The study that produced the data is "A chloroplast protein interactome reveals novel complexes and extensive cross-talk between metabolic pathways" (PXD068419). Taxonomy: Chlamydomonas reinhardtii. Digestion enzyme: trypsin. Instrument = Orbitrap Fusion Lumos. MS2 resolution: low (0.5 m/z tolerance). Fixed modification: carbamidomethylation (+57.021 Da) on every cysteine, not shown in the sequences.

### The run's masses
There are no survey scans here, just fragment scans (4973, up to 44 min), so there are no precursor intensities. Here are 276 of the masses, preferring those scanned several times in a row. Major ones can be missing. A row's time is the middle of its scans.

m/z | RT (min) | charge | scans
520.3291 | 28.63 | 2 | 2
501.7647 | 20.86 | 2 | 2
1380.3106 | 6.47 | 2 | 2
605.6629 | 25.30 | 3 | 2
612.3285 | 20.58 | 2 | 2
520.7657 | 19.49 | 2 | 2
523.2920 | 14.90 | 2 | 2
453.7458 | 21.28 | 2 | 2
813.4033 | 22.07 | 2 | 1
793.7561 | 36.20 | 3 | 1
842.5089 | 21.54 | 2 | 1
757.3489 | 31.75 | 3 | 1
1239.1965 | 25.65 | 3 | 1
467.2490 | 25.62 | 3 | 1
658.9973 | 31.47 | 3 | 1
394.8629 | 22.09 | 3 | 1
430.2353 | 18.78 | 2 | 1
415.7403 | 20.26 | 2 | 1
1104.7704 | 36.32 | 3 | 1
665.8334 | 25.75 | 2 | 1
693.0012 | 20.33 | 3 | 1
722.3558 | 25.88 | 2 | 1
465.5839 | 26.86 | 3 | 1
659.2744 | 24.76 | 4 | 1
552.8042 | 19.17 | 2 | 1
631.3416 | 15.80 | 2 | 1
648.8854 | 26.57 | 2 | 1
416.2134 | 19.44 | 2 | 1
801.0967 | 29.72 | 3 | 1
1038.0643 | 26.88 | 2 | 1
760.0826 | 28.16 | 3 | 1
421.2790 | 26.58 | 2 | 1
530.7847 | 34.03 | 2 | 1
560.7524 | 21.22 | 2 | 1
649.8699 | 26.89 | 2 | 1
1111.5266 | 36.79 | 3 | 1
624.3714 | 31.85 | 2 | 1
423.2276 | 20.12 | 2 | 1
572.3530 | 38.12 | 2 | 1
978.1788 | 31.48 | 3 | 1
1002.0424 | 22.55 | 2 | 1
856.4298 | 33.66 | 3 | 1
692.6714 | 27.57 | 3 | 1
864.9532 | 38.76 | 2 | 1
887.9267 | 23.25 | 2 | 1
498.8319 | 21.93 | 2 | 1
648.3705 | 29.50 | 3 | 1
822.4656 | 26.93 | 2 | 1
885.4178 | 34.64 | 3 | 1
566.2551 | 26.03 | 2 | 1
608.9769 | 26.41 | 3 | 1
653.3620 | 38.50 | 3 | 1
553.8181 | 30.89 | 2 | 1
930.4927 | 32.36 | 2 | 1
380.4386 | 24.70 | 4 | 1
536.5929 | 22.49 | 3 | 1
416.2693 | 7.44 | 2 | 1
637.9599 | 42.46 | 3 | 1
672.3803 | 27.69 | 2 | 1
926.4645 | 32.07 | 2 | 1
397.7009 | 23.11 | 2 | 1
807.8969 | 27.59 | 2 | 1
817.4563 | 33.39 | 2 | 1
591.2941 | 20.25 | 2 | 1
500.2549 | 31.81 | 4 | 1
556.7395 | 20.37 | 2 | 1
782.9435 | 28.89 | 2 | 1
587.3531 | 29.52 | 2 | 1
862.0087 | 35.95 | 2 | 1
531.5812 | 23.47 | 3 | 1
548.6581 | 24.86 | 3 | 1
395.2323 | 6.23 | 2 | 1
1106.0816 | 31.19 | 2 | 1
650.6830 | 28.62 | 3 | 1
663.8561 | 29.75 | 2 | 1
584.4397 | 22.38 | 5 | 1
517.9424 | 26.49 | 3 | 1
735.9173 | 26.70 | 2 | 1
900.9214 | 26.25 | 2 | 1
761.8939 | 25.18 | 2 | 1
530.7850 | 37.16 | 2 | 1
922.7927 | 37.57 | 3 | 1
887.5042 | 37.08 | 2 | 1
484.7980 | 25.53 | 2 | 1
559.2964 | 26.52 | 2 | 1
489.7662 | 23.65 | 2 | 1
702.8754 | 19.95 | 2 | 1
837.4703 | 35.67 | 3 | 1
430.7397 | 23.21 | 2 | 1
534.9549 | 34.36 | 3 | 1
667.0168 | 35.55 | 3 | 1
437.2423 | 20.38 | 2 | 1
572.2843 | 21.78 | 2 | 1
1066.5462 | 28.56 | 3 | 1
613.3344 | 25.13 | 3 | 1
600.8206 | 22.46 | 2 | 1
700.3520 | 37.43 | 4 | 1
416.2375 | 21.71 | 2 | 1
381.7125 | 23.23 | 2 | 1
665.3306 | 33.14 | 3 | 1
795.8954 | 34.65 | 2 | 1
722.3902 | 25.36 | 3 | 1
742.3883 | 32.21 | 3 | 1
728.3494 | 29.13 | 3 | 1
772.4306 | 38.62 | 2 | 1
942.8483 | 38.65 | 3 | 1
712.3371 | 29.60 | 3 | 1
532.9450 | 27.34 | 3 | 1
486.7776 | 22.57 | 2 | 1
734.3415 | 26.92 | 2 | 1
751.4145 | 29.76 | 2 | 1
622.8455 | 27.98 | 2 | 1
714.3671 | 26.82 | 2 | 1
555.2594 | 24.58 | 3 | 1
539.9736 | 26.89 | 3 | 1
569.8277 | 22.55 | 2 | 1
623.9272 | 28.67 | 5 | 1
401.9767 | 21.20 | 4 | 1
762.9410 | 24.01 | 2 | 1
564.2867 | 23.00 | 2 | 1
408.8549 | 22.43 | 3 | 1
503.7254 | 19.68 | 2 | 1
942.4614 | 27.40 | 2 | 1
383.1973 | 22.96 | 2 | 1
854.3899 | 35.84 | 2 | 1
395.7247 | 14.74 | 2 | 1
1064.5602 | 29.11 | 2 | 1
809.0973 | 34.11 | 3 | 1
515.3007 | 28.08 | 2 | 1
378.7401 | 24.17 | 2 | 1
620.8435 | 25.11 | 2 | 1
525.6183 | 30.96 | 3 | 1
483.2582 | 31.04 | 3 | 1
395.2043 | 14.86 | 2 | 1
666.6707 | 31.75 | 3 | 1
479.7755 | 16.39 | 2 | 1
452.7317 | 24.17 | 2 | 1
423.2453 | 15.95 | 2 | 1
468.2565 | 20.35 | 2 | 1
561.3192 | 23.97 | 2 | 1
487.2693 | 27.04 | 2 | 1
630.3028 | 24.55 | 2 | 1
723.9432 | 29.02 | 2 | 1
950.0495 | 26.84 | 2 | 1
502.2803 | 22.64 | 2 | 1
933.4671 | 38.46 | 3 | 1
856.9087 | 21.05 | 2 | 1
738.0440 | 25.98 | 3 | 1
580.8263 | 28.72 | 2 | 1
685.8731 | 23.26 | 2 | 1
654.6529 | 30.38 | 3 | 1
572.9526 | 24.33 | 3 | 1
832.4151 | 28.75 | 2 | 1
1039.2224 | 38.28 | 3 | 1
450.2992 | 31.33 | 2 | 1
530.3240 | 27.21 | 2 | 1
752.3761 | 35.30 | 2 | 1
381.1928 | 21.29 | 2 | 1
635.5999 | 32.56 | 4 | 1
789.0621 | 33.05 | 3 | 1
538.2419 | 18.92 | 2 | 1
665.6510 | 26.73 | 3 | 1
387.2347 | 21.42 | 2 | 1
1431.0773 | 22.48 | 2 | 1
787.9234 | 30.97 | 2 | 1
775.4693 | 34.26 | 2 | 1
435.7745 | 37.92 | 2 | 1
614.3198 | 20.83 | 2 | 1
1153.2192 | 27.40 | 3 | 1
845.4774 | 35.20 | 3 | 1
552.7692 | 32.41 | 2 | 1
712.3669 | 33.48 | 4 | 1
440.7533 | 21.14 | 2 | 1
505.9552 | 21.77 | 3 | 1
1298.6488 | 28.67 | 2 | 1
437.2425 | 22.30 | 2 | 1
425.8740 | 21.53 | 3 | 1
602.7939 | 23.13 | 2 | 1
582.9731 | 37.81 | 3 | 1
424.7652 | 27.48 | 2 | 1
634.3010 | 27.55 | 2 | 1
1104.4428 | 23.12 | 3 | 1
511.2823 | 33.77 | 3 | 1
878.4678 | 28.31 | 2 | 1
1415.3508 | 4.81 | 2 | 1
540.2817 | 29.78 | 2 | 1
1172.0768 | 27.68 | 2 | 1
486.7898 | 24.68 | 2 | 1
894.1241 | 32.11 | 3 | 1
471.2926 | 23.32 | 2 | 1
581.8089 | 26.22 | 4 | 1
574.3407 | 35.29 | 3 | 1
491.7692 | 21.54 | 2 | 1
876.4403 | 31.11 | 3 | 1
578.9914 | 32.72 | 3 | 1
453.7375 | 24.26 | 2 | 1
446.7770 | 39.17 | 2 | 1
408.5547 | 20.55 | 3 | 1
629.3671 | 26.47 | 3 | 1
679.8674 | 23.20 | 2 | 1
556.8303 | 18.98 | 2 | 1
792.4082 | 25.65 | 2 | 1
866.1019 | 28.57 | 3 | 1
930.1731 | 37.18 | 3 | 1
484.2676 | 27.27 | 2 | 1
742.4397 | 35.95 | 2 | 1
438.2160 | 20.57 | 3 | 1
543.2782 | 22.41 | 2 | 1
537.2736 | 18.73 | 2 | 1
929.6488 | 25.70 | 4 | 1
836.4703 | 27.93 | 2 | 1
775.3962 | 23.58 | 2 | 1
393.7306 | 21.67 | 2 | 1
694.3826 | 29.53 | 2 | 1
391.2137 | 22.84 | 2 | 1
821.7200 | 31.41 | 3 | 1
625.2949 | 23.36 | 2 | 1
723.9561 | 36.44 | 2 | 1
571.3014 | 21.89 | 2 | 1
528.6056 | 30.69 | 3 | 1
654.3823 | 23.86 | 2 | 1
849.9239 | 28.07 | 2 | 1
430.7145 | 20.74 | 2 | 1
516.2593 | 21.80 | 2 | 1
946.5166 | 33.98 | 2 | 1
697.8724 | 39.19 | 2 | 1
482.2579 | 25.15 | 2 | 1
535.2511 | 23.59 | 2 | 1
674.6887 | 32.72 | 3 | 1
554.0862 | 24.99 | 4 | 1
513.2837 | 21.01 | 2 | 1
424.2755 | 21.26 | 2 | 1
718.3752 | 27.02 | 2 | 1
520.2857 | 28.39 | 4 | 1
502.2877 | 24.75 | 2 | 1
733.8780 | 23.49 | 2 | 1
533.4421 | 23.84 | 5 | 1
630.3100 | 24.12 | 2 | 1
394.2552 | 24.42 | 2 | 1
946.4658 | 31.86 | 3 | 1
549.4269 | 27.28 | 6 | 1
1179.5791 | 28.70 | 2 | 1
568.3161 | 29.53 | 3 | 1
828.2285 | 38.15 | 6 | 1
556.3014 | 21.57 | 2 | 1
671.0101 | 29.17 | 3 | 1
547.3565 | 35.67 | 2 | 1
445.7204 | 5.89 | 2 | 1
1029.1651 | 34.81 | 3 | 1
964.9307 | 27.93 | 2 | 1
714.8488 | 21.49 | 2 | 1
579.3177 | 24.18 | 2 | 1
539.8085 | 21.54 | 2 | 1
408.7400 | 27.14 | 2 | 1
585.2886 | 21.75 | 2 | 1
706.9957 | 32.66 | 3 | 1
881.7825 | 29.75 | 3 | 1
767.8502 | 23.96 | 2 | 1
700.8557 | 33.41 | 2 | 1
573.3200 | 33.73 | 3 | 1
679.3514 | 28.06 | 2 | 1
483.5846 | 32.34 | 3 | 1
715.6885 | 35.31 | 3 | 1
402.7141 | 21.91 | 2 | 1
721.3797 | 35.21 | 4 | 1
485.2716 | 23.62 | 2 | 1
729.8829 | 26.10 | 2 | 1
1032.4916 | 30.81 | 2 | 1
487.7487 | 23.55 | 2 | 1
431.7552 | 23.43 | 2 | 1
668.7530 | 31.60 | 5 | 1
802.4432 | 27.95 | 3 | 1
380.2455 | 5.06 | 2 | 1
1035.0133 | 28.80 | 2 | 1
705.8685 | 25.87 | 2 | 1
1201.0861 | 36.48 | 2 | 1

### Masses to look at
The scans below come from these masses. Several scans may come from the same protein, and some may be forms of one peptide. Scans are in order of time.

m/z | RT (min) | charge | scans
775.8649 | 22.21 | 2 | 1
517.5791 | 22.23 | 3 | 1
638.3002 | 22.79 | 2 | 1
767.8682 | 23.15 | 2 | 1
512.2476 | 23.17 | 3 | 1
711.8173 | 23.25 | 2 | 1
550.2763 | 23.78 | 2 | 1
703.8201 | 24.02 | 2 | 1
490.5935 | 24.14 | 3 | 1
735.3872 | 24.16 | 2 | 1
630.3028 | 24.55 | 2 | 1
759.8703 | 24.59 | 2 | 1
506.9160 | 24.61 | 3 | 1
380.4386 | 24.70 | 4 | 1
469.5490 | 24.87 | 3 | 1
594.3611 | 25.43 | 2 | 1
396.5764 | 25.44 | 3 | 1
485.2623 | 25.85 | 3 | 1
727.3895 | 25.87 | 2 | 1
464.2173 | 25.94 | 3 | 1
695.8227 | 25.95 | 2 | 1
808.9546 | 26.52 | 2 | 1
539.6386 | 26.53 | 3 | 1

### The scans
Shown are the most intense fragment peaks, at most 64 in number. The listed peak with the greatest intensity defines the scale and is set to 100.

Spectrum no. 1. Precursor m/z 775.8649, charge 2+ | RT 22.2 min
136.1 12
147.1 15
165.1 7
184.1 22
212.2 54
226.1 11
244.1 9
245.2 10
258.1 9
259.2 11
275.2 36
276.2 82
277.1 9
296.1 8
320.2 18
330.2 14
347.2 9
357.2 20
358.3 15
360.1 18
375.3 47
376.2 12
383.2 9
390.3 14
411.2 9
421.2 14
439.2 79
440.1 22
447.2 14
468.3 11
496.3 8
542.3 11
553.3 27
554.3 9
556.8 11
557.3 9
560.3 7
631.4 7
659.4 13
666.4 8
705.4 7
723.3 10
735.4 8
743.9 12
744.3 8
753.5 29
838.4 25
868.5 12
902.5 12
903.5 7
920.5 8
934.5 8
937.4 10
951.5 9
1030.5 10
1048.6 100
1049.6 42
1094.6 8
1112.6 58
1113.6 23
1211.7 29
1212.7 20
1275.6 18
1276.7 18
Peaks accounted for: y1 147.1 | y2 275.2 | y3 390.3 | y4 553.3 | y5 666.4 | y6 753.5 | y7 868.5 | y9 1112.6 | y9++ 556.8 | y10 1275.6 | b2 276.2 | b3 439.2 | y6-H2O 735.4 | y9-H2O 1094.6 | b2-H2O 258.1 | b2-NH3 259.2 | b3-H2O 421.2 | a3 411.2 | Imm-Y 136.1 | b3 13C 440.1 | y4 13C 554.3 | y9 13C 1113.6 | y10 13C 1276.7
Candidates:
1) M(+15.99)KYPM(+15.99)DSIYDKK (confidence 0.99)

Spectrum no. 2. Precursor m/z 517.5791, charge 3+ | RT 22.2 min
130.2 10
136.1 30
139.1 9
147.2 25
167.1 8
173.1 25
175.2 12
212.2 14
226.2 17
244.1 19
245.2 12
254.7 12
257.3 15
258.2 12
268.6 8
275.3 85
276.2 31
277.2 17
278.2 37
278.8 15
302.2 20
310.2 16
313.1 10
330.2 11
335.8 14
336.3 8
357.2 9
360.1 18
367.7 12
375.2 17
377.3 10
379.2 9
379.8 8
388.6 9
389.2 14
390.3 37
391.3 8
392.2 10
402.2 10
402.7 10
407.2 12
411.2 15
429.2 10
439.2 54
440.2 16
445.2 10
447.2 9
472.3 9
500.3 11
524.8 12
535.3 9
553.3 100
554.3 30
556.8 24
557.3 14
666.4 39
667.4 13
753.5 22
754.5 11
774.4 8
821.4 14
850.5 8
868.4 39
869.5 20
The same neutral mass as scan 1, at another charge and at about the same time. The peaks in common include scan 1's y1, y2, y3, y4, y5, y6, y7 and y9++.
Peaks accounted for: y1 147.2 | y2 275.3 | y3 390.3 | y4 553.3 | y5 666.4 | y6 753.5 | y6++ 377.3 | y7 868.4 | y9++ 556.8 | b3 439.2 | y2-H2O 257.3 | y4-H2O 535.3 | y7-H2O 850.5 | a3 411.2 | Imm-Y 136.1 | y3 13C 391.3 | b3 13C 440.2 | y4 13C 554.3 | y5 13C 667.4 | y6 13C 754.5 | y7 13C 869.5
Candidates:
1) M(+15.99)KYPM(+15.99)DSIYDKK (confidence 0.99)

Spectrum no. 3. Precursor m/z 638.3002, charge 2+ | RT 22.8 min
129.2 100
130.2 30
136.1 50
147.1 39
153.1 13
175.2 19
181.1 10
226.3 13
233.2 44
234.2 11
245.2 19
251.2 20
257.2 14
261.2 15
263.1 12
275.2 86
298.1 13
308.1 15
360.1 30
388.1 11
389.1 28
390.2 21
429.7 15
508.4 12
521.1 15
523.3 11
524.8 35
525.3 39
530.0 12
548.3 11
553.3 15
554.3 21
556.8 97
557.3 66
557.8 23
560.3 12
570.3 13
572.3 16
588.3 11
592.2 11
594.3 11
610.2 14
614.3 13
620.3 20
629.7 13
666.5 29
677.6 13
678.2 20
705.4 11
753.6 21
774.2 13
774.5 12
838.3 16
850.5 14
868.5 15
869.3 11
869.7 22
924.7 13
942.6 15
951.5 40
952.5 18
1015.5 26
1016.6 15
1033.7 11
Compared with scan 1, the neutral mass is about 275.13 Da lighter. The peaks in common include that scan's y1, y2, y4, y5, y6, y7 and y9++.
Peaks accounted for: y1 147.1 | y2 275.2 | y4 553.3 | y5 666.5 | y6 753.6 | y7 868.5 | y8 1015.5 | y8++ 508.4 | y9++ 556.8 | b2 261.2 | b4 523.3 | b5 610.2 | y1-H2O 129.2 | y2-H2O 257.2 | y7-H2O 850.5 | b5-H2O 592.2 | a2 233.2 | y8 13C 1016.6
Candidates:
1) YPM(+15.99)DSIYDKK (confidence 0.99)

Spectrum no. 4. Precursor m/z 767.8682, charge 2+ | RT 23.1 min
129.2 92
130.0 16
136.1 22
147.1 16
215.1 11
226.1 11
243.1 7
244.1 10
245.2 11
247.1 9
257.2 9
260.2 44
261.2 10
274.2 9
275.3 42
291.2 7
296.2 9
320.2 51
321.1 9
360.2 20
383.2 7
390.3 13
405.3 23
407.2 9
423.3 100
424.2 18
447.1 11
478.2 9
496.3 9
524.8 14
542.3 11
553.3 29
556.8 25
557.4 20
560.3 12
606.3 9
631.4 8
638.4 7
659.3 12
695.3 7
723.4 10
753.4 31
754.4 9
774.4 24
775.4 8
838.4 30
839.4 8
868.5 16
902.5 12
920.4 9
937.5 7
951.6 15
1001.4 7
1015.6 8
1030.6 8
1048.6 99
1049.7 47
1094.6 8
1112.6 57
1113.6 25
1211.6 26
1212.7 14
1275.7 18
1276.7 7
Relative to scan 1, the neutral mass is about 15.99 Da lighter. The peaks in common include scan 1's y2, y3, y4, y6, y7, y9, y9++ and y10. Shifted by that mass: that scan's b2 to 260.2, b3 to 423.3.
Peaks accounted for: y1 147.1 | y2 275.3 | y3 390.3 | y4 553.3 | y6 753.4 | y7 868.5 | y8 1015.6 | y9 1112.6 | y9++ 556.8 | y10 1275.7 | y10++ 638.4 | b2 260.2 | b3 423.3 | y1-H2O 129.2 | y2-H2O 257.2 | y9-H2O 1094.6 | b2-NH3 243.1 | b3-H2O 405.3 | Imm-Y 136.1 | b3 13C 424.2 | y6 13C 754.4 | y9 13C 1113.6 | y10 13C 1276.7
Candidates:
1) MKYPM(+15.99)DSIYDKK (confidence 0.99)

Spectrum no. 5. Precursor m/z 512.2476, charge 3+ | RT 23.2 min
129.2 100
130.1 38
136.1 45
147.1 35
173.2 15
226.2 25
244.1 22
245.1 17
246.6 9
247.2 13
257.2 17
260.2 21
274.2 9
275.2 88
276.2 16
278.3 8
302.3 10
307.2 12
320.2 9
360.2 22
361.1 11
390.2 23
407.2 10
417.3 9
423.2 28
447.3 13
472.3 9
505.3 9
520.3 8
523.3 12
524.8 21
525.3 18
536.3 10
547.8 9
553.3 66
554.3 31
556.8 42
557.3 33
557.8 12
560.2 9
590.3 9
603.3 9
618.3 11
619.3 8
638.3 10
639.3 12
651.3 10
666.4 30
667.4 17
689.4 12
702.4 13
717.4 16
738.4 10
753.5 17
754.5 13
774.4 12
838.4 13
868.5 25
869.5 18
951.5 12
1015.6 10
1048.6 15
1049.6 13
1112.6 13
Same neutral mass as scan 4, at another charge and at about the same time. The peaks in common include that scan's y3, y4, y6, y7, y8, y9, y9++ and y10++.
Peaks accounted for: y1 147.1 | y2 275.2 | y3 390.2 | y4 553.3 | y5 666.4 | y6 753.5 | y7 868.5 | y8 1015.6 | y9 1112.6 | y9++ 556.8 | y10++ 638.3 | y11++ 702.4 | b2 260.2 | b3 423.2 | b4 520.3 | y1-H2O 129.2 | y2-H2O 257.2 | y4-NH3 536.3 | a5 639.3 | Imm-Y 136.1 | y4 13C 554.3
Candidates:
1) MKYPM(+15.99)DSIYDKK (confidence 0.99)

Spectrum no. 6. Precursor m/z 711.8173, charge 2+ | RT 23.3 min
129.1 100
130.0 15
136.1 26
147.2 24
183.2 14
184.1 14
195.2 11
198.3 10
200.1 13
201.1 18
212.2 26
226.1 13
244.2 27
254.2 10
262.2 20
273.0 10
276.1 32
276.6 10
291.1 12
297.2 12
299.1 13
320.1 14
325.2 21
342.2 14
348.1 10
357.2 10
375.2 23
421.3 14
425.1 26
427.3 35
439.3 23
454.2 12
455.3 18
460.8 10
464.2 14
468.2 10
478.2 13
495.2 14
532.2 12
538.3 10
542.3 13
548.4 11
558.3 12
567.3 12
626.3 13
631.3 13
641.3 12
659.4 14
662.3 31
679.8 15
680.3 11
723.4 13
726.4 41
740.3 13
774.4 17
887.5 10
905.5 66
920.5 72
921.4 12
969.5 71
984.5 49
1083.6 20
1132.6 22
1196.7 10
Relative to scan 1, the neutral mass is about 128.10 Da lighter. Shared peaks include scan 1's b2, b3 and y1. Shifted by that mass: that scan's y3 to 262.2 (y2 here), y4 to 425.1 (y3 here), y5 to 538.3 (y4 here), y7 to 740.3 (y6 here), y9 to 984.5 (y8 here).
Peaks accounted for: y1 147.2 | y2 262.2 | y3 425.1 | y4 538.3 | y6 740.3 | y7 887.5 | y8 984.5 | b2 276.1 | b3 439.3 | y1-H2O 129.1 | y2-H2O 244.2 | b3-H2O 421.3 | Imm-Y 136.1
Candidates:
1) M(+15.99)KYPM(+15.99)DSIYDK (confidence 0.99)

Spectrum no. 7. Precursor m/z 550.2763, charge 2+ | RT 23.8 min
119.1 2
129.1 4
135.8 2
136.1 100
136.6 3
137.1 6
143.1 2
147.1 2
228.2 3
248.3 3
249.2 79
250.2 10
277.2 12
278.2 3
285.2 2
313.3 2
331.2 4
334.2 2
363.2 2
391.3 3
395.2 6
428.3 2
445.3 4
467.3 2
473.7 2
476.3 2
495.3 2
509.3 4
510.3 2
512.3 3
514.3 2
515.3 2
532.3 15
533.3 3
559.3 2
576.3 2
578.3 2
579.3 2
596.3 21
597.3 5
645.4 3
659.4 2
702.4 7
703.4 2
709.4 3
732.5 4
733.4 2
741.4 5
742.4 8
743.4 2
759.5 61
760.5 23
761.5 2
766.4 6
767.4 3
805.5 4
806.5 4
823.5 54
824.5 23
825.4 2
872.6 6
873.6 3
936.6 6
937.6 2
Peaks accounted for: y1 147.1 | y2 248.3 | y3 395.2 | y4 509.3 | y5 596.3 | y6 709.4 | y7 766.4 | y8 823.5 | b2 277.2 | b3 334.2 | b4 391.3 | y1-H2O 129.1 | y5-H2O 578.3 | y8-H2O 805.5 | y8-NH3 806.5 | a2 249.2 | a4 363.2 | y4 13C 510.3 | y5 13C 597.3 | y7 13C 767.4 | y8 13C 824.5
Candidates:
1) YLGGISNM(+15.99)TK (confidence 0.99)

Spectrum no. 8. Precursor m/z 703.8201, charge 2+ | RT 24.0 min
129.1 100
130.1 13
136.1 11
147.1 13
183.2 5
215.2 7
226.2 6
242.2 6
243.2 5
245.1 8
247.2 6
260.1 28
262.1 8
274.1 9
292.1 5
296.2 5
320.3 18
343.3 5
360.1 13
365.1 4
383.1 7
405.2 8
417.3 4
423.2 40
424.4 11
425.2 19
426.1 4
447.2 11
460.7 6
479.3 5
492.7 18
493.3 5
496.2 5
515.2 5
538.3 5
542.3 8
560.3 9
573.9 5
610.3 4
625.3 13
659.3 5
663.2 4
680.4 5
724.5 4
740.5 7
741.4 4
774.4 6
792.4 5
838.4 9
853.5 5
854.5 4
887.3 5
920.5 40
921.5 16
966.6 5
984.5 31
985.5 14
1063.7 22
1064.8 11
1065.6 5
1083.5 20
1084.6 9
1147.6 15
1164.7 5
Compared with scan 6, this peptide measures about 15.99 Da lighter. The peaks in common include that scan's y1, y2, y3, y4, y6, y7 and y8. Shifted by that mass: scan 6's b2 to 260.1, b3 to 423.2.
Peaks accounted for: y1 147.1 | y2 262.1 | y3 425.2 | y4 538.3 | y5 625.3 | y6 740.5 | y7 887.3 | y8 984.5 | y8++ 492.7 | y9 1147.6 | b2 260.1 | b3 423.2 | y1-H2O 129.1 | y2-NH3 245.1 | b2-H2O 242.2 | b3-H2O 405.2 | Imm-Y 136.1 | b3 13C 424.4 | y3 13C 426.1 | y6 13C 741.4 | y8 13C 985.5
Candidates:
1) MKYPM(+15.99)DSIYDK (confidence 0.99)

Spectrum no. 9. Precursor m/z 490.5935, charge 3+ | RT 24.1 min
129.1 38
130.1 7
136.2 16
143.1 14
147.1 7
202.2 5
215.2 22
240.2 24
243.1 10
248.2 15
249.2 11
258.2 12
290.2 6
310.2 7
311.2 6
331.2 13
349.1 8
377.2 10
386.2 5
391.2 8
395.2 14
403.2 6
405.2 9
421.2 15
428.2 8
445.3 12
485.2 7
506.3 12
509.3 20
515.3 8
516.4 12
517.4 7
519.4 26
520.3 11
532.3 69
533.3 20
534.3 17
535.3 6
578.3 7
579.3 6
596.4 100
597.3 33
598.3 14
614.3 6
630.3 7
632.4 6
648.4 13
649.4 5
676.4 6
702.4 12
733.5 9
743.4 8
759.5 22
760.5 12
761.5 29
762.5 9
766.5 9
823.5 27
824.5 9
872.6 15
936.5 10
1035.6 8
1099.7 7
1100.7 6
Compared with scan 7, the neutral mass is about 370.22 Da heavier. The peaks in common include scan 7's y1, y2, y3, y4, y5, y7 and y8. Moved by the same mass: that scan's b4 to 761.5 (b7 here).
Peaks accounted for: y1 147.1 | y2 248.2 | y3 395.2 | y4 509.3 | y5 596.4 | y7 766.5 | y8 823.5 | y9 936.5 | y10 1099.7 | y11++ 614.3 | b2 243.1 | b7 761.5 | y1-H2O 129.1 | y3-H2O 377.2 | y5-H2O 578.3 | y8-H2O++ 403.2 | b4-H2O 516.4 | b5-NH3 630.3 | a2 215.2 | a4 506.3 | Imm-Y 136.2 | y5 13C 597.3 | b7 13C 762.5 | y8 13C 824.5
Candidates:
1) LEKYLGGISNM(+15.99)TK (confidence 0.99)

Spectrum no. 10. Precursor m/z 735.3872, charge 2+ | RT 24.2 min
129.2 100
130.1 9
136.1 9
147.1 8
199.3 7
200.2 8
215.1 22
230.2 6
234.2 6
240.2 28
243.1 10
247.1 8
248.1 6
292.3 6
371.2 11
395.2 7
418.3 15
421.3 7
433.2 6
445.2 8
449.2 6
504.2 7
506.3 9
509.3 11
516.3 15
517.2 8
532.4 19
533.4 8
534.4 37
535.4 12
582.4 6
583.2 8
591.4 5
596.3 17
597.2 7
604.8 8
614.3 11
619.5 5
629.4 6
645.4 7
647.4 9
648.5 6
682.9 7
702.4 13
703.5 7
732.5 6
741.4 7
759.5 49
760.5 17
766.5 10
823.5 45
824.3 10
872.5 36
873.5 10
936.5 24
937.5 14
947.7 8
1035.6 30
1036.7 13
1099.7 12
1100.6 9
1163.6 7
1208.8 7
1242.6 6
Same neutral mass as scan 9, at another charge and at about the same time. The peaks in common include scan 9's y3, y4, y5, y7, y8, y9, y10 and y11++.
Peaks accounted for: y1 147.1 | y3 395.2 | y4 509.3 | y5 596.3 | y7 766.5 | y8 823.5 | y9 936.5 | y10 1099.7 | y11++ 614.3 | b2 243.1 | b3 371.2 | b4 534.4 | b5 647.4 | y1-H2O 129.2 | y2-H2O 230.2 | b4-H2O 516.3 | b5-H2O 629.4 | a2 215.1 | a4 506.3 | a5 619.5 | Imm-Y 136.1 | b4 13C 535.4 | y5 13C 597.2 | y8 13C 824.3 | y9 13C 937.5 | y10 13C 1100.6
Candidates:
1) LEKYLGGISNM(+15.99)TK (confidence 0.99)

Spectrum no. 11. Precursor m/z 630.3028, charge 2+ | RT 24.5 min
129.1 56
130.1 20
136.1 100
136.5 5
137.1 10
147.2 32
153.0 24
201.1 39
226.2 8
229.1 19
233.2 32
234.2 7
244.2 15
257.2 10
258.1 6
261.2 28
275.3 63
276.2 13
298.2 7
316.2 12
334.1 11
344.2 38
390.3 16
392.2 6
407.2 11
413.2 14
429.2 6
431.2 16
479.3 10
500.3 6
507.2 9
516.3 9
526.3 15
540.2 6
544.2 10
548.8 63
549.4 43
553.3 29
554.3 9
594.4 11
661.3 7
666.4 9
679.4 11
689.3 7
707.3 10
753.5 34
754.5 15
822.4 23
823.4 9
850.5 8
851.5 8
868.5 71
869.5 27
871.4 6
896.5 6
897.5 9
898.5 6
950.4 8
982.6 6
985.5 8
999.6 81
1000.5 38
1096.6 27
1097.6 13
Against scan 3, this peptide measures about 15.99 Da lighter. Recurring here: scan 3's b2, y1, y2, y4, y5, y6 and y7. Moved by the same mass, divided by the ion's charge: scan 3's b4 to 507.2, b5 to 594.4, y8 to 999.6, y8++ to 500.3, y9++ to 548.8.
Peaks accounted for: y1 147.2 | y2 275.3 | y3 390.3 | y4 553.3 | y5 666.4 | y6 753.5 | y7 868.5 | y8 999.6 | y8++ 500.3 | y9 1096.6 | y9++ 548.8 | b2 261.2 | b3 392.2 | b4 507.2 | b5 594.4 | b6 707.3 | b8 985.5 | y1-H2O 129.1 | y2-H2O 257.2 | y7-H2O 850.5 | y8-NH3 982.6 | b6-H2O 689.3 | a2 233.2 | a4 479.3 | a6 679.4 | y4 13C 554.3 | y6 13C 754.5 | y7 13C 869.5 | y8 13C 1000.5 | y9 13C 1097.6
Candidates:
1) YPMDSIYDKK (confidence 0.99)

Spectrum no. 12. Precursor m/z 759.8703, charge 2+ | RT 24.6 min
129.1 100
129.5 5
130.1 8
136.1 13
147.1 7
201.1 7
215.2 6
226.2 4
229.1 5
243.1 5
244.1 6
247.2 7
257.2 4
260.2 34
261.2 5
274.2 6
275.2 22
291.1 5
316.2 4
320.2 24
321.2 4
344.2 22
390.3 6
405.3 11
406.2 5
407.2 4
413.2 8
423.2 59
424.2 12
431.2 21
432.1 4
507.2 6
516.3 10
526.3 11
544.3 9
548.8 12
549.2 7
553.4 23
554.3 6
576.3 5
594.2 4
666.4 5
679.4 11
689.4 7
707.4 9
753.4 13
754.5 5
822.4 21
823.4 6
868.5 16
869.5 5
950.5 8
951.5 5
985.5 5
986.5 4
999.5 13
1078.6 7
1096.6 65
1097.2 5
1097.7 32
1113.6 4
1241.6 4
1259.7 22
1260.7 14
Against scan 5, this peptide measures about 15.99 Da lighter. Recurring here: that scan's b3, y1, y2, y3, y4, y5, y6 and y7. Shifted by that mass, divided by the ion's charge: scan 5's y8 to 999.5, y9 to 1096.6, y9++ to 548.8.
Peaks accounted for: y1 147.1 | y2 275.2 | y3 390.3 | y4 553.4 | y5 666.4 | y6 753.4 | y7 868.5 | y8 999.5 | y9 1096.6 | y9++ 548.8 | y10 1259.7 | b2 260.2 | b3 423.2 | y1-H2O 129.1 | y2-H2O 257.2 | y9-H2O 1078.6 | y10-H2O 1241.6 | b2-NH3 243.1 | b3-H2O 405.3 | Imm-Y 136.1 | b3 13C 424.2 | y4 13C 554.3 | y6 13C 754.5 | y7 13C 869.5 | y10 13C 1260.7
Candidates:
1) MKYPMDSIYDKK (confidence 0.99)

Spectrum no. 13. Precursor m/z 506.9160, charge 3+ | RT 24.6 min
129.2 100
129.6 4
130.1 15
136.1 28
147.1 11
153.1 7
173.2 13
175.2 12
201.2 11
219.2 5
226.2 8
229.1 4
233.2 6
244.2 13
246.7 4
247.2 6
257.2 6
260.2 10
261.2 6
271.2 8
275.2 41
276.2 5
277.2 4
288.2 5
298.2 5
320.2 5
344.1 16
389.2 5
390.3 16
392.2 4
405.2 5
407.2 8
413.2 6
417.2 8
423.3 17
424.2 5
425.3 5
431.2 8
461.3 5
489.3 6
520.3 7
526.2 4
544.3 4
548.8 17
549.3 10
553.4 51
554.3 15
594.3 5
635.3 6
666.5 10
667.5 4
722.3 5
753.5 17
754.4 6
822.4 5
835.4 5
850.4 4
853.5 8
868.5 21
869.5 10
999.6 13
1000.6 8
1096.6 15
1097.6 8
The same neutral mass as scan 12, at another charge and at about the same time. Shared peaks include scan 12's y3, y4, y5, y6, y7, y8, y9 and y9++.
Peaks accounted for: y1 147.1 | y2 275.2 | y3 390.3 | y4 553.4 | y5 666.5 | y6 753.5 | y7 868.5 | y8 999.6 | y9 1096.6 | y9++ 548.8 | b2 260.2 | b3 423.3 | b4 520.3 | b7 853.5 | y1-H2O 129.2 | y2-H2O 257.2 | b3-H2O 405.2 | b7-H2O 835.4 | Imm-Y 136.1 | b3 13C 424.2 | y4 13C 554.3 | y5 13C 667.5 | y6 13C 754.4 | y7 13C 869.5 | y8 13C 1000.6 | y9 13C 1097.6
Candidates:
1) MKYPMDSIYDKK (confidence 0.99)

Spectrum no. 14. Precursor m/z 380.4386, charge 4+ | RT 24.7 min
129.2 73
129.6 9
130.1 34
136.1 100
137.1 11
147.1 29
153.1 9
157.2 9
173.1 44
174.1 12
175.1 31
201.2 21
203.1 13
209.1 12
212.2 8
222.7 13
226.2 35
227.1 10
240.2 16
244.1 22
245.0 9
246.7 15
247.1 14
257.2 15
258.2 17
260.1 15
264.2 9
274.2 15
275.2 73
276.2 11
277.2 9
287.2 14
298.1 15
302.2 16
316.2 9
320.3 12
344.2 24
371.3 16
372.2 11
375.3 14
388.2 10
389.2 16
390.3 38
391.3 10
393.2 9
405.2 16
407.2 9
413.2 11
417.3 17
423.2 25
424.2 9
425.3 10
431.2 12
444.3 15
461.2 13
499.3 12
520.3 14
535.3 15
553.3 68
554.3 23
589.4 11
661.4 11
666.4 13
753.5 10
The same neutral mass as scan 12, in a different charge state and at about the same time. The peaks in common include scan 12's b2, b3, y1, y2, y3, y4, y5 and y6.
Peaks accounted for: y1 147.1 | y2 275.2 | y3 390.3 | y4 553.3 | y5 666.4 | y6 753.5 | b2 260.1 | b3 423.2 | b3++ 212.2 | b4 520.3 | y1-H2O 129.2 | y2-H2O 257.2 | y2-NH3 258.2 | y4-H2O 535.3 | b3-H2O 405.2 | Imm-Y 136.1 | y3 13C 391.3 | b3 13C 424.2 | y4 13C 554.3
Candidates:
1) MKYPMDSIYDKK (confidence 0.99)

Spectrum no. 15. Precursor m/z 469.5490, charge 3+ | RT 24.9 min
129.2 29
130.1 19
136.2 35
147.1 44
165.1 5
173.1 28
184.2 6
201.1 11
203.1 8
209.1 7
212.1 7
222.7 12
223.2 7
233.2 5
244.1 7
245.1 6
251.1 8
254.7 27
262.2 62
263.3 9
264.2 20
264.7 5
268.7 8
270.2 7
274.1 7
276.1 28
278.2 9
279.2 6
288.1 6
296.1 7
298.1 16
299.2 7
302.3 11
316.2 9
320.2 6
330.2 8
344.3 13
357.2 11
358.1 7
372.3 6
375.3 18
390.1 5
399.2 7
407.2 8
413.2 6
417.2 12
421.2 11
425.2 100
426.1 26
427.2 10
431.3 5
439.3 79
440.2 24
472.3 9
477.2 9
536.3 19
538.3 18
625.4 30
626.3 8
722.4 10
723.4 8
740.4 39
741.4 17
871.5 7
Same neutral mass as scan 8, at another charge. A modification may sit on another residue here, which would move the fragments between the two sites. Recurring here: scan 8's y1, y2, y3, y4, y5 and y6.
Peaks accounted for: y1 147.1 | y2 262.2 | y3 425.2 | y4 538.3 | y5 625.4 | y6 740.4 | y7 871.5 | b2 276.1 | b3 439.3 | b4 536.3 | b4++ 268.7 | y1-H2O 129.2 | y2-H2O 244.1 | y3-H2O 407.2 | y6-H2O 722.4 | b3-H2O 421.2 | Imm-Y 136.2 | y3 13C 426.1 | b3 13C 440.2 | y5 13C 626.3 | y6 13C 741.4
Candidates:
1) M(+15.99)KYPMDSIYDK (confidence 0.99)

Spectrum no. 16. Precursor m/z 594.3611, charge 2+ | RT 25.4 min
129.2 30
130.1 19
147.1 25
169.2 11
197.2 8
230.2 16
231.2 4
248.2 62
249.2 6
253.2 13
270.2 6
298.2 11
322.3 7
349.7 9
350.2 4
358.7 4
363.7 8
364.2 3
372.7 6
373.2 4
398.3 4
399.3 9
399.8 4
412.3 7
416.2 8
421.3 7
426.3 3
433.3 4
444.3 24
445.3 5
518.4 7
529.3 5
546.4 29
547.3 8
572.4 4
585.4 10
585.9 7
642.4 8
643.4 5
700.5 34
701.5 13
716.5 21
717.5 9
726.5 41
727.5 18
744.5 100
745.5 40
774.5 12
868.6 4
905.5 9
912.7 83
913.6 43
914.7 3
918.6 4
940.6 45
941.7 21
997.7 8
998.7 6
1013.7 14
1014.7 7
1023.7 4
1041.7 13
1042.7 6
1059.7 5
Peaks accounted for: y1 147.1 | y2 248.2 | y4 444.3 | y6 642.4 | y8 918.6 | b2 270.2 | b3 433.3 | b4 546.4 | b5 643.4 | b6 744.5 | b8 940.6 | b9 1041.7 | y1-H2O 129.2 | y2-H2O 230.2 | y4-H2O 426.3 | b2-NH3 253.2 | b3-NH3 416.2 | b4-NH3 529.3 | b6-H2O 726.5 | b9-H2O 1023.7 | a4 518.4 | a6 716.5 | prec-H2O++ 585.4 | y4 13C 445.3 | b4 13C 547.3 | b6-H2O 13C 727.5 | b6 13C 745.5 | b8 13C 941.7 | b9 13C 1042.7
Candidates:
1) LRYLPTPVTK (confidence 0.99)

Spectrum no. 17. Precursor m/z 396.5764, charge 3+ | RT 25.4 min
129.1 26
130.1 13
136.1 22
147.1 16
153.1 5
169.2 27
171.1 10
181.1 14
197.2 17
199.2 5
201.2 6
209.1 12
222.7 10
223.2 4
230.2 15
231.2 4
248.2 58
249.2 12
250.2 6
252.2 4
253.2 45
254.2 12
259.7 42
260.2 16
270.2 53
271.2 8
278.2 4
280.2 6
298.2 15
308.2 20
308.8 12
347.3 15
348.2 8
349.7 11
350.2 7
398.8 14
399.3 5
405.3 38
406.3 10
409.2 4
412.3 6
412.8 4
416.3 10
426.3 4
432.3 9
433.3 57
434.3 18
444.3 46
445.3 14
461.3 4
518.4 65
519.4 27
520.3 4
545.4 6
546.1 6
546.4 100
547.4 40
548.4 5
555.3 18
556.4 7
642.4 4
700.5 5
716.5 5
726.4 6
The same neutral mass as scan 16, in a different charge state and at about the same time. Recurring here: scan 16's b2, b3, b4, y1, y2, y4 and y6.
Peaks accounted for: y1 147.1 | y2 248.2 | y3 347.3 | y4 444.3 | y4++ 222.7 | y5 545.4 | y6 642.4 | b2 270.2 | b3 433.3 | b4 546.4 | y1-H2O 129.1 | y2-H2O 230.2 | y4-H2O 426.3 | b2-H2O 252.2 | b2-NH3 253.2 | b3-NH3 416.3 | b6-H2O 726.4 | a3 405.3 | a4 518.4 | Imm-Y 136.1 | b3 13C 434.3 | y4 13C 445.3 | b4 13C 547.4
Candidates:
1) LRYLPTPVTK (confidence 0.99)

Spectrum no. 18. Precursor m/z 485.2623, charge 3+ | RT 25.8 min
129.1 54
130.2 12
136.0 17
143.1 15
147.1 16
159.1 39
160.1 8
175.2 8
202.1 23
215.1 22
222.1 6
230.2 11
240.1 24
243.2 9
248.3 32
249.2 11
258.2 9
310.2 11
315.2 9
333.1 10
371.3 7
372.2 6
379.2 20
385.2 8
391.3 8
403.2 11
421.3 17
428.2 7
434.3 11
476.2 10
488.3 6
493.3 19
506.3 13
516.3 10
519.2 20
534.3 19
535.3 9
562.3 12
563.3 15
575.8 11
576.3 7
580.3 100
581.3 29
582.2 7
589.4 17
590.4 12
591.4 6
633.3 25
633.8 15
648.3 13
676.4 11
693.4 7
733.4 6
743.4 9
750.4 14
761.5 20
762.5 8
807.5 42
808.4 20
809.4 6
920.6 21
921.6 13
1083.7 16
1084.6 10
Relative to scan 9, the neutral mass is about 15.99 Da lighter. Shared peaks include scan 9's b2, b7, y1 and y2. Moved by the same mass: that scan's y3 to 379.2, y4 to 493.3, y5 to 580.3, y7 to 750.4, y8 to 807.5.
Peaks accounted for: y1 147.1 | y2 248.3 | y3 379.2 | y4 493.3 | y5 580.3 | y6 693.4 | y7 750.4 | y8 807.5 | y9 920.6 | y10 1083.7 | b2 243.2 | b3 371.3 | b4 534.3 | b7 761.5 | y1-H2O 129.1 | y2-H2O 230.2 | y4-NH3 476.2 | y5-H2O 562.3 | y5-NH3 563.3 | b4-H2O 516.3 | b7-H2O 743.4 | a2 215.1 | Imm-Y 136.0 | b4 13C 535.3 | y5 13C 581.3 | b7 13C 762.5 | y8 13C 808.4 | y9 13C 921.6 | y10 13C 1084.6
Candidates:
1) LEKYLGGISNMTK (confidence 0.99)

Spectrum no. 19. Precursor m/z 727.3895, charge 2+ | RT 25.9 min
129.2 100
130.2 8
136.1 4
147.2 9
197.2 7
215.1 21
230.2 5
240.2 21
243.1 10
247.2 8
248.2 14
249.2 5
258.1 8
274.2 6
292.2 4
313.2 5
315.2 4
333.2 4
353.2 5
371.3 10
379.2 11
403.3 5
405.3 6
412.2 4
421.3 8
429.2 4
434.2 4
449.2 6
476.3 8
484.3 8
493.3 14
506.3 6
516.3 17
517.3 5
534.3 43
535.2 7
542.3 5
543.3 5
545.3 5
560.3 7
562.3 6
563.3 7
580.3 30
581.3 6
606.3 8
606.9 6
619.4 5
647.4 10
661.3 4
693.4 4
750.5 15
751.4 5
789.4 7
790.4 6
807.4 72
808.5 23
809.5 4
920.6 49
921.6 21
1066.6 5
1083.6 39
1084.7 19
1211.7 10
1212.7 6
The same neutral mass as scan 18, at another charge and at about the same time. Recurring here: scan 18's y3, y4, y5, y6, y7, y8, y9 and y10.
Peaks accounted for: y1 147.2 | y2 248.2 | y3 379.2 | y4 493.3 | y5 580.3 | y6 693.4 | y7 750.5 | y8 807.4 | y9 920.6 | y10 1083.6 | y10++ 542.3 | y11 1211.7 | b2 243.1 | b3 371.3 | b4 534.3 | b5 647.4 | y1-H2O 129.2 | y2-H2O 230.2 | y4-NH3 476.3 | y5-H2O 562.3 | y5-NH3 563.3 | y8-H2O 789.4 | y10-NH3 1066.6 | b3-H2O 353.2 | b4-H2O 516.3 | a2 215.1 | a4 506.3 | a5 619.4 | Imm-Y 136.1 | b4 13C 535.2 | y5 13C 581.3 | y7 13C 751.4 | y8 13C 808.5 | y9 13C 921.6 | y10 13C 1084.7 | y11 13C 1212.7
Candidates:
1) LEKYLGGISNMTK (confidence 0.99)

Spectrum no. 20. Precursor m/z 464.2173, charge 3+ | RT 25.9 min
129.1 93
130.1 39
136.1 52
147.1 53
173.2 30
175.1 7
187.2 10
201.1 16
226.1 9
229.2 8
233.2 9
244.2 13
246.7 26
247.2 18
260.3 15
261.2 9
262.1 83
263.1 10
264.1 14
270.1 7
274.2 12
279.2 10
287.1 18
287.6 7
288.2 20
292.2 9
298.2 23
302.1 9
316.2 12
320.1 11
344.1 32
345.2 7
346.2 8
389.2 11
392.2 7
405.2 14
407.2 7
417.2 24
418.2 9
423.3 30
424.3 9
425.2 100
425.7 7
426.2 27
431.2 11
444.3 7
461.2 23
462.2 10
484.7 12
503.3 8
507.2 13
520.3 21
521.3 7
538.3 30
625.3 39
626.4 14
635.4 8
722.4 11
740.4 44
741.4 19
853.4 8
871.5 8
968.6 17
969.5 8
Compared with scan 15, this peptide measures about 16.00 Da lighter. Recurring here: that scan's y1, y2, y3, y4, y5, y6 and y7. Shifted by that mass: that scan's b2 to 260.3, b3 to 423.3, b4 to 520.3.
Peaks accounted for: y1 147.1 | y2 262.1 | y3 425.2 | y4 538.3 | y5 625.3 | y6 740.4 | y7 871.5 | y8 968.6 | y8++ 484.7 | b2 260.3 | b3 423.3 | b4 520.3 | b7 853.4 | y1-H2O 129.1 | y2-H2O 244.2 | y3-H2O 407.2 | b3-H2O 405.2 | b4-NH3 503.3 | Imm-Y 136.1 | b3 13C 424.3 | y5 13C 626.4 | y6 13C 741.4 | y8 13C 969.5
Candidates:
1) MKYPMDSIYDK (confidence 0.99)

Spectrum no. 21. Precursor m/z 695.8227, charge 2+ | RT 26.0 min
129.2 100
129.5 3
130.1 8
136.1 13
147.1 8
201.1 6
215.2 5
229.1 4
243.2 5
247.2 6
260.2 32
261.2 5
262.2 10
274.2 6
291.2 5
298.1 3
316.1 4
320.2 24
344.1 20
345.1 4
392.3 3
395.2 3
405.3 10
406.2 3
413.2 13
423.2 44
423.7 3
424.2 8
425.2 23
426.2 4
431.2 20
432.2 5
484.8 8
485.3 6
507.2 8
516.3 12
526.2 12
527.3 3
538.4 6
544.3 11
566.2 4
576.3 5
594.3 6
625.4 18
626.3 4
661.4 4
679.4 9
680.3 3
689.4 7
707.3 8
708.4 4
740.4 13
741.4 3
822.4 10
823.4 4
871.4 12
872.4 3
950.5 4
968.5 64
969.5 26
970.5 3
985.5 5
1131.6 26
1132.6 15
The same neutral mass as scan 20, at another charge and at about the same time. The peaks in common include scan 20's y2, y3, y4, y5, y6, y7, y8 and y8++.
Peaks accounted for: y1 147.1 | y2 262.2 | y3 425.2 | y4 538.4 | y5 625.4 | y6 740.4 | y7 871.4 | y8 968.5 | y8++ 484.8 | y9 1131.6 | y9++ 566.2 | b2 260.2 | b3 423.2 | y1-H2O 129.2 | y8-H2O 950.5 | b2-NH3 243.2 | b3-H2O 405.3 | a3 395.2 | Imm-Y 136.1 | y3 13C 426.2 | y5 13C 626.3 | y6 13C 741.4 | y7 13C 872.4 | y8 13C 969.5 | y9 13C 1132.6
Candidates:
1) MKYPMDSIYDK (confidence 0.99)

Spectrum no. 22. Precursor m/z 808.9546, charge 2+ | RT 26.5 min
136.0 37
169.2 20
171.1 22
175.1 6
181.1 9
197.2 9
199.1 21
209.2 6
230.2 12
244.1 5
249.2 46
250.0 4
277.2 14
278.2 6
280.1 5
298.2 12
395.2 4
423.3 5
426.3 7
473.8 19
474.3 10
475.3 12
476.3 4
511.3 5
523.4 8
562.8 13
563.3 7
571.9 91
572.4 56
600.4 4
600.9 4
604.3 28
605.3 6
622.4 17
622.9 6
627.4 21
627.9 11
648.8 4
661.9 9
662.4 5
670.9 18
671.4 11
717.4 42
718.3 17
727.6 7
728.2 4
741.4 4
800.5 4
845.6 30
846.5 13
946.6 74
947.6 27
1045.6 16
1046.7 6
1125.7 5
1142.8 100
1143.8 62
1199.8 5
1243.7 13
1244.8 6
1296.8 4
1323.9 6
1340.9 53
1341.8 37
Peaks accounted for: y1 175.1 | y5 604.3 | y6 717.4 | y7 845.6 | y7++ 423.3 | y8 946.6 | y8++ 473.8 | y9 1045.6 | y9++ 523.4 | y10 1142.8 | y11 1243.7 | y11++ 622.4 | y12 1340.9 | y12++ 670.9 | y13++ 727.6 | b2 277.2 | b5 572.4 | b6 671.4 | y12-NH3 1323.9 | y12-H2O++ 661.9 | a2 249.2 | y4 or b4 475.3 | y10-H2O++ or b10-H2O++ 562.8 | y10++ or b10++ 571.9 | y5 13C 605.3 | y6 13C 718.3 | y7 13C 846.5 | y8 13C 947.6 | y9 13C 1046.7 | y10 13C 1143.8 | y11 13C 1244.8 | y12 13C 1341.8
Candidates:
1) YLPTPVTKIEQTAR (confidence 0.99)

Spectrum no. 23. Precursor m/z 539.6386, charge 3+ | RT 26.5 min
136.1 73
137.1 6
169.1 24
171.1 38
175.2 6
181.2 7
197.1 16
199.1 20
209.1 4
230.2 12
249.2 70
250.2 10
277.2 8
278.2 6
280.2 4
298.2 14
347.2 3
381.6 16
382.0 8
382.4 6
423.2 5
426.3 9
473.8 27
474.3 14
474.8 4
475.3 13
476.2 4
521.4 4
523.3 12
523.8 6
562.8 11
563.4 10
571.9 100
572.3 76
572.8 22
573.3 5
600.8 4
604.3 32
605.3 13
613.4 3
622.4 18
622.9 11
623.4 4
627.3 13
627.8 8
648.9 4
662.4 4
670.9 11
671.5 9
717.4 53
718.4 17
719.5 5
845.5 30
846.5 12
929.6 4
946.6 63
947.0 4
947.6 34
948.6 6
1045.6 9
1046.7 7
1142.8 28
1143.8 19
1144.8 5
The same neutral mass as scan 22, at another charge and at about the same time. Recurring here: scan 22's y7, y7++, y8, y8++, y9, y9++, y11++ and y12++.
Peaks accounted for: y1 175.2 | y3 347.2 | y5 604.3 | y6 717.4 | y7 845.5 | y7++ 423.2 | y8 946.6 | y8++ 473.8 | y9 1045.6 | y9++ 523.3 | y10+++ 381.6 | y11++ 622.4 | y12++ 670.9 | b2 277.2 | b6 671.5 | y8-NH3 929.6 | y11-H2O++ 613.4 | a2 249.2 | y4 or b4 475.3 | b10-H2O++ or y10-H2O++ 562.8 | y10++ or b10++ 571.9 | b11-NH3++ or b11-H2O++ 627.3 | y10 or b10 1142.8 | Imm-Y 136.1 | y5 13C 605.3 | y6 13C 718.4 | y7 13C 846.5 | y9 13C 1046.7
Candidates:
1) YLPTPVTKIEQTAR (confidence 0.99)

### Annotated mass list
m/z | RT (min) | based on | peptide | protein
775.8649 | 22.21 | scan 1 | M(+15.99)KYPM(+15.99)DSIYDKK | rps2
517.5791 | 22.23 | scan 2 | M(+15.99)KYPM(+15.99)DSIYDKK | rps2
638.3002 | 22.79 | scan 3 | YPM(+15.99)DSIYDKK | rps2
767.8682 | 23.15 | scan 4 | MKYPM(+15.99)DSIYDKK | rps2
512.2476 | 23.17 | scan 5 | MKYPM(+15.99)DSIYDKK | rps2
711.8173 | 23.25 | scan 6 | M(+15.99)KYPM(+15.99)DSIYDK | rps2
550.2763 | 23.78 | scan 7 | YLGGISNM(+15.99)TK | rps2
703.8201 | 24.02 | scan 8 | MKYPM(+15.99)DSIYDK | rps2
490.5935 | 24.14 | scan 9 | LEKYLGGISNM(+15.99)TK | rps2
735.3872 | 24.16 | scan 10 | LEKYLGGISNM(+15.99)TK | rps2
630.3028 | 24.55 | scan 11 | YPMDSIYDKK | rps2
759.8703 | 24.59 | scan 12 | MKYPMDSIYDKK | rps2
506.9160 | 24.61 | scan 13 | MKYPMDSIYDKK | rps2
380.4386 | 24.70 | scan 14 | MKYPMDSIYDKK | rps2
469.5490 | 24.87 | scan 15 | M(+15.99)KYPMDSIYDK | rps2
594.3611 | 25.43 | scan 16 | LRYLPTPVTK | rps2
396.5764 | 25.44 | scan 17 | LRYLPTPVTK | rps2
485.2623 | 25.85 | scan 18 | LEKYLGGISNMTK | rps2
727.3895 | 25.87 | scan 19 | LEKYLGGISNMTK | rps2
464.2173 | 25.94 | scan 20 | MKYPMDSIYDK | rps2
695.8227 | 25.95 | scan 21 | MKYPMDSIYDK | rps2
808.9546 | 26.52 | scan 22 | YLPTPVTKIEQTAR | rps2
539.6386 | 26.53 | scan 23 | YLPTPVTKIEQTAR | rps2

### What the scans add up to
- Scans 1, 2, 3, 4, 5, 6, 7, 8, 9, 10, 11, 12, 13, 14, 15, 16, 17, 18, 19, 20, 21, 22 and 23: 7 peptides of Small ribosomal subunit protein uS2c (rps2, A0A218N8X3). These scans cover residues 754-769, 780-791 and 810-822 of its 910 residues.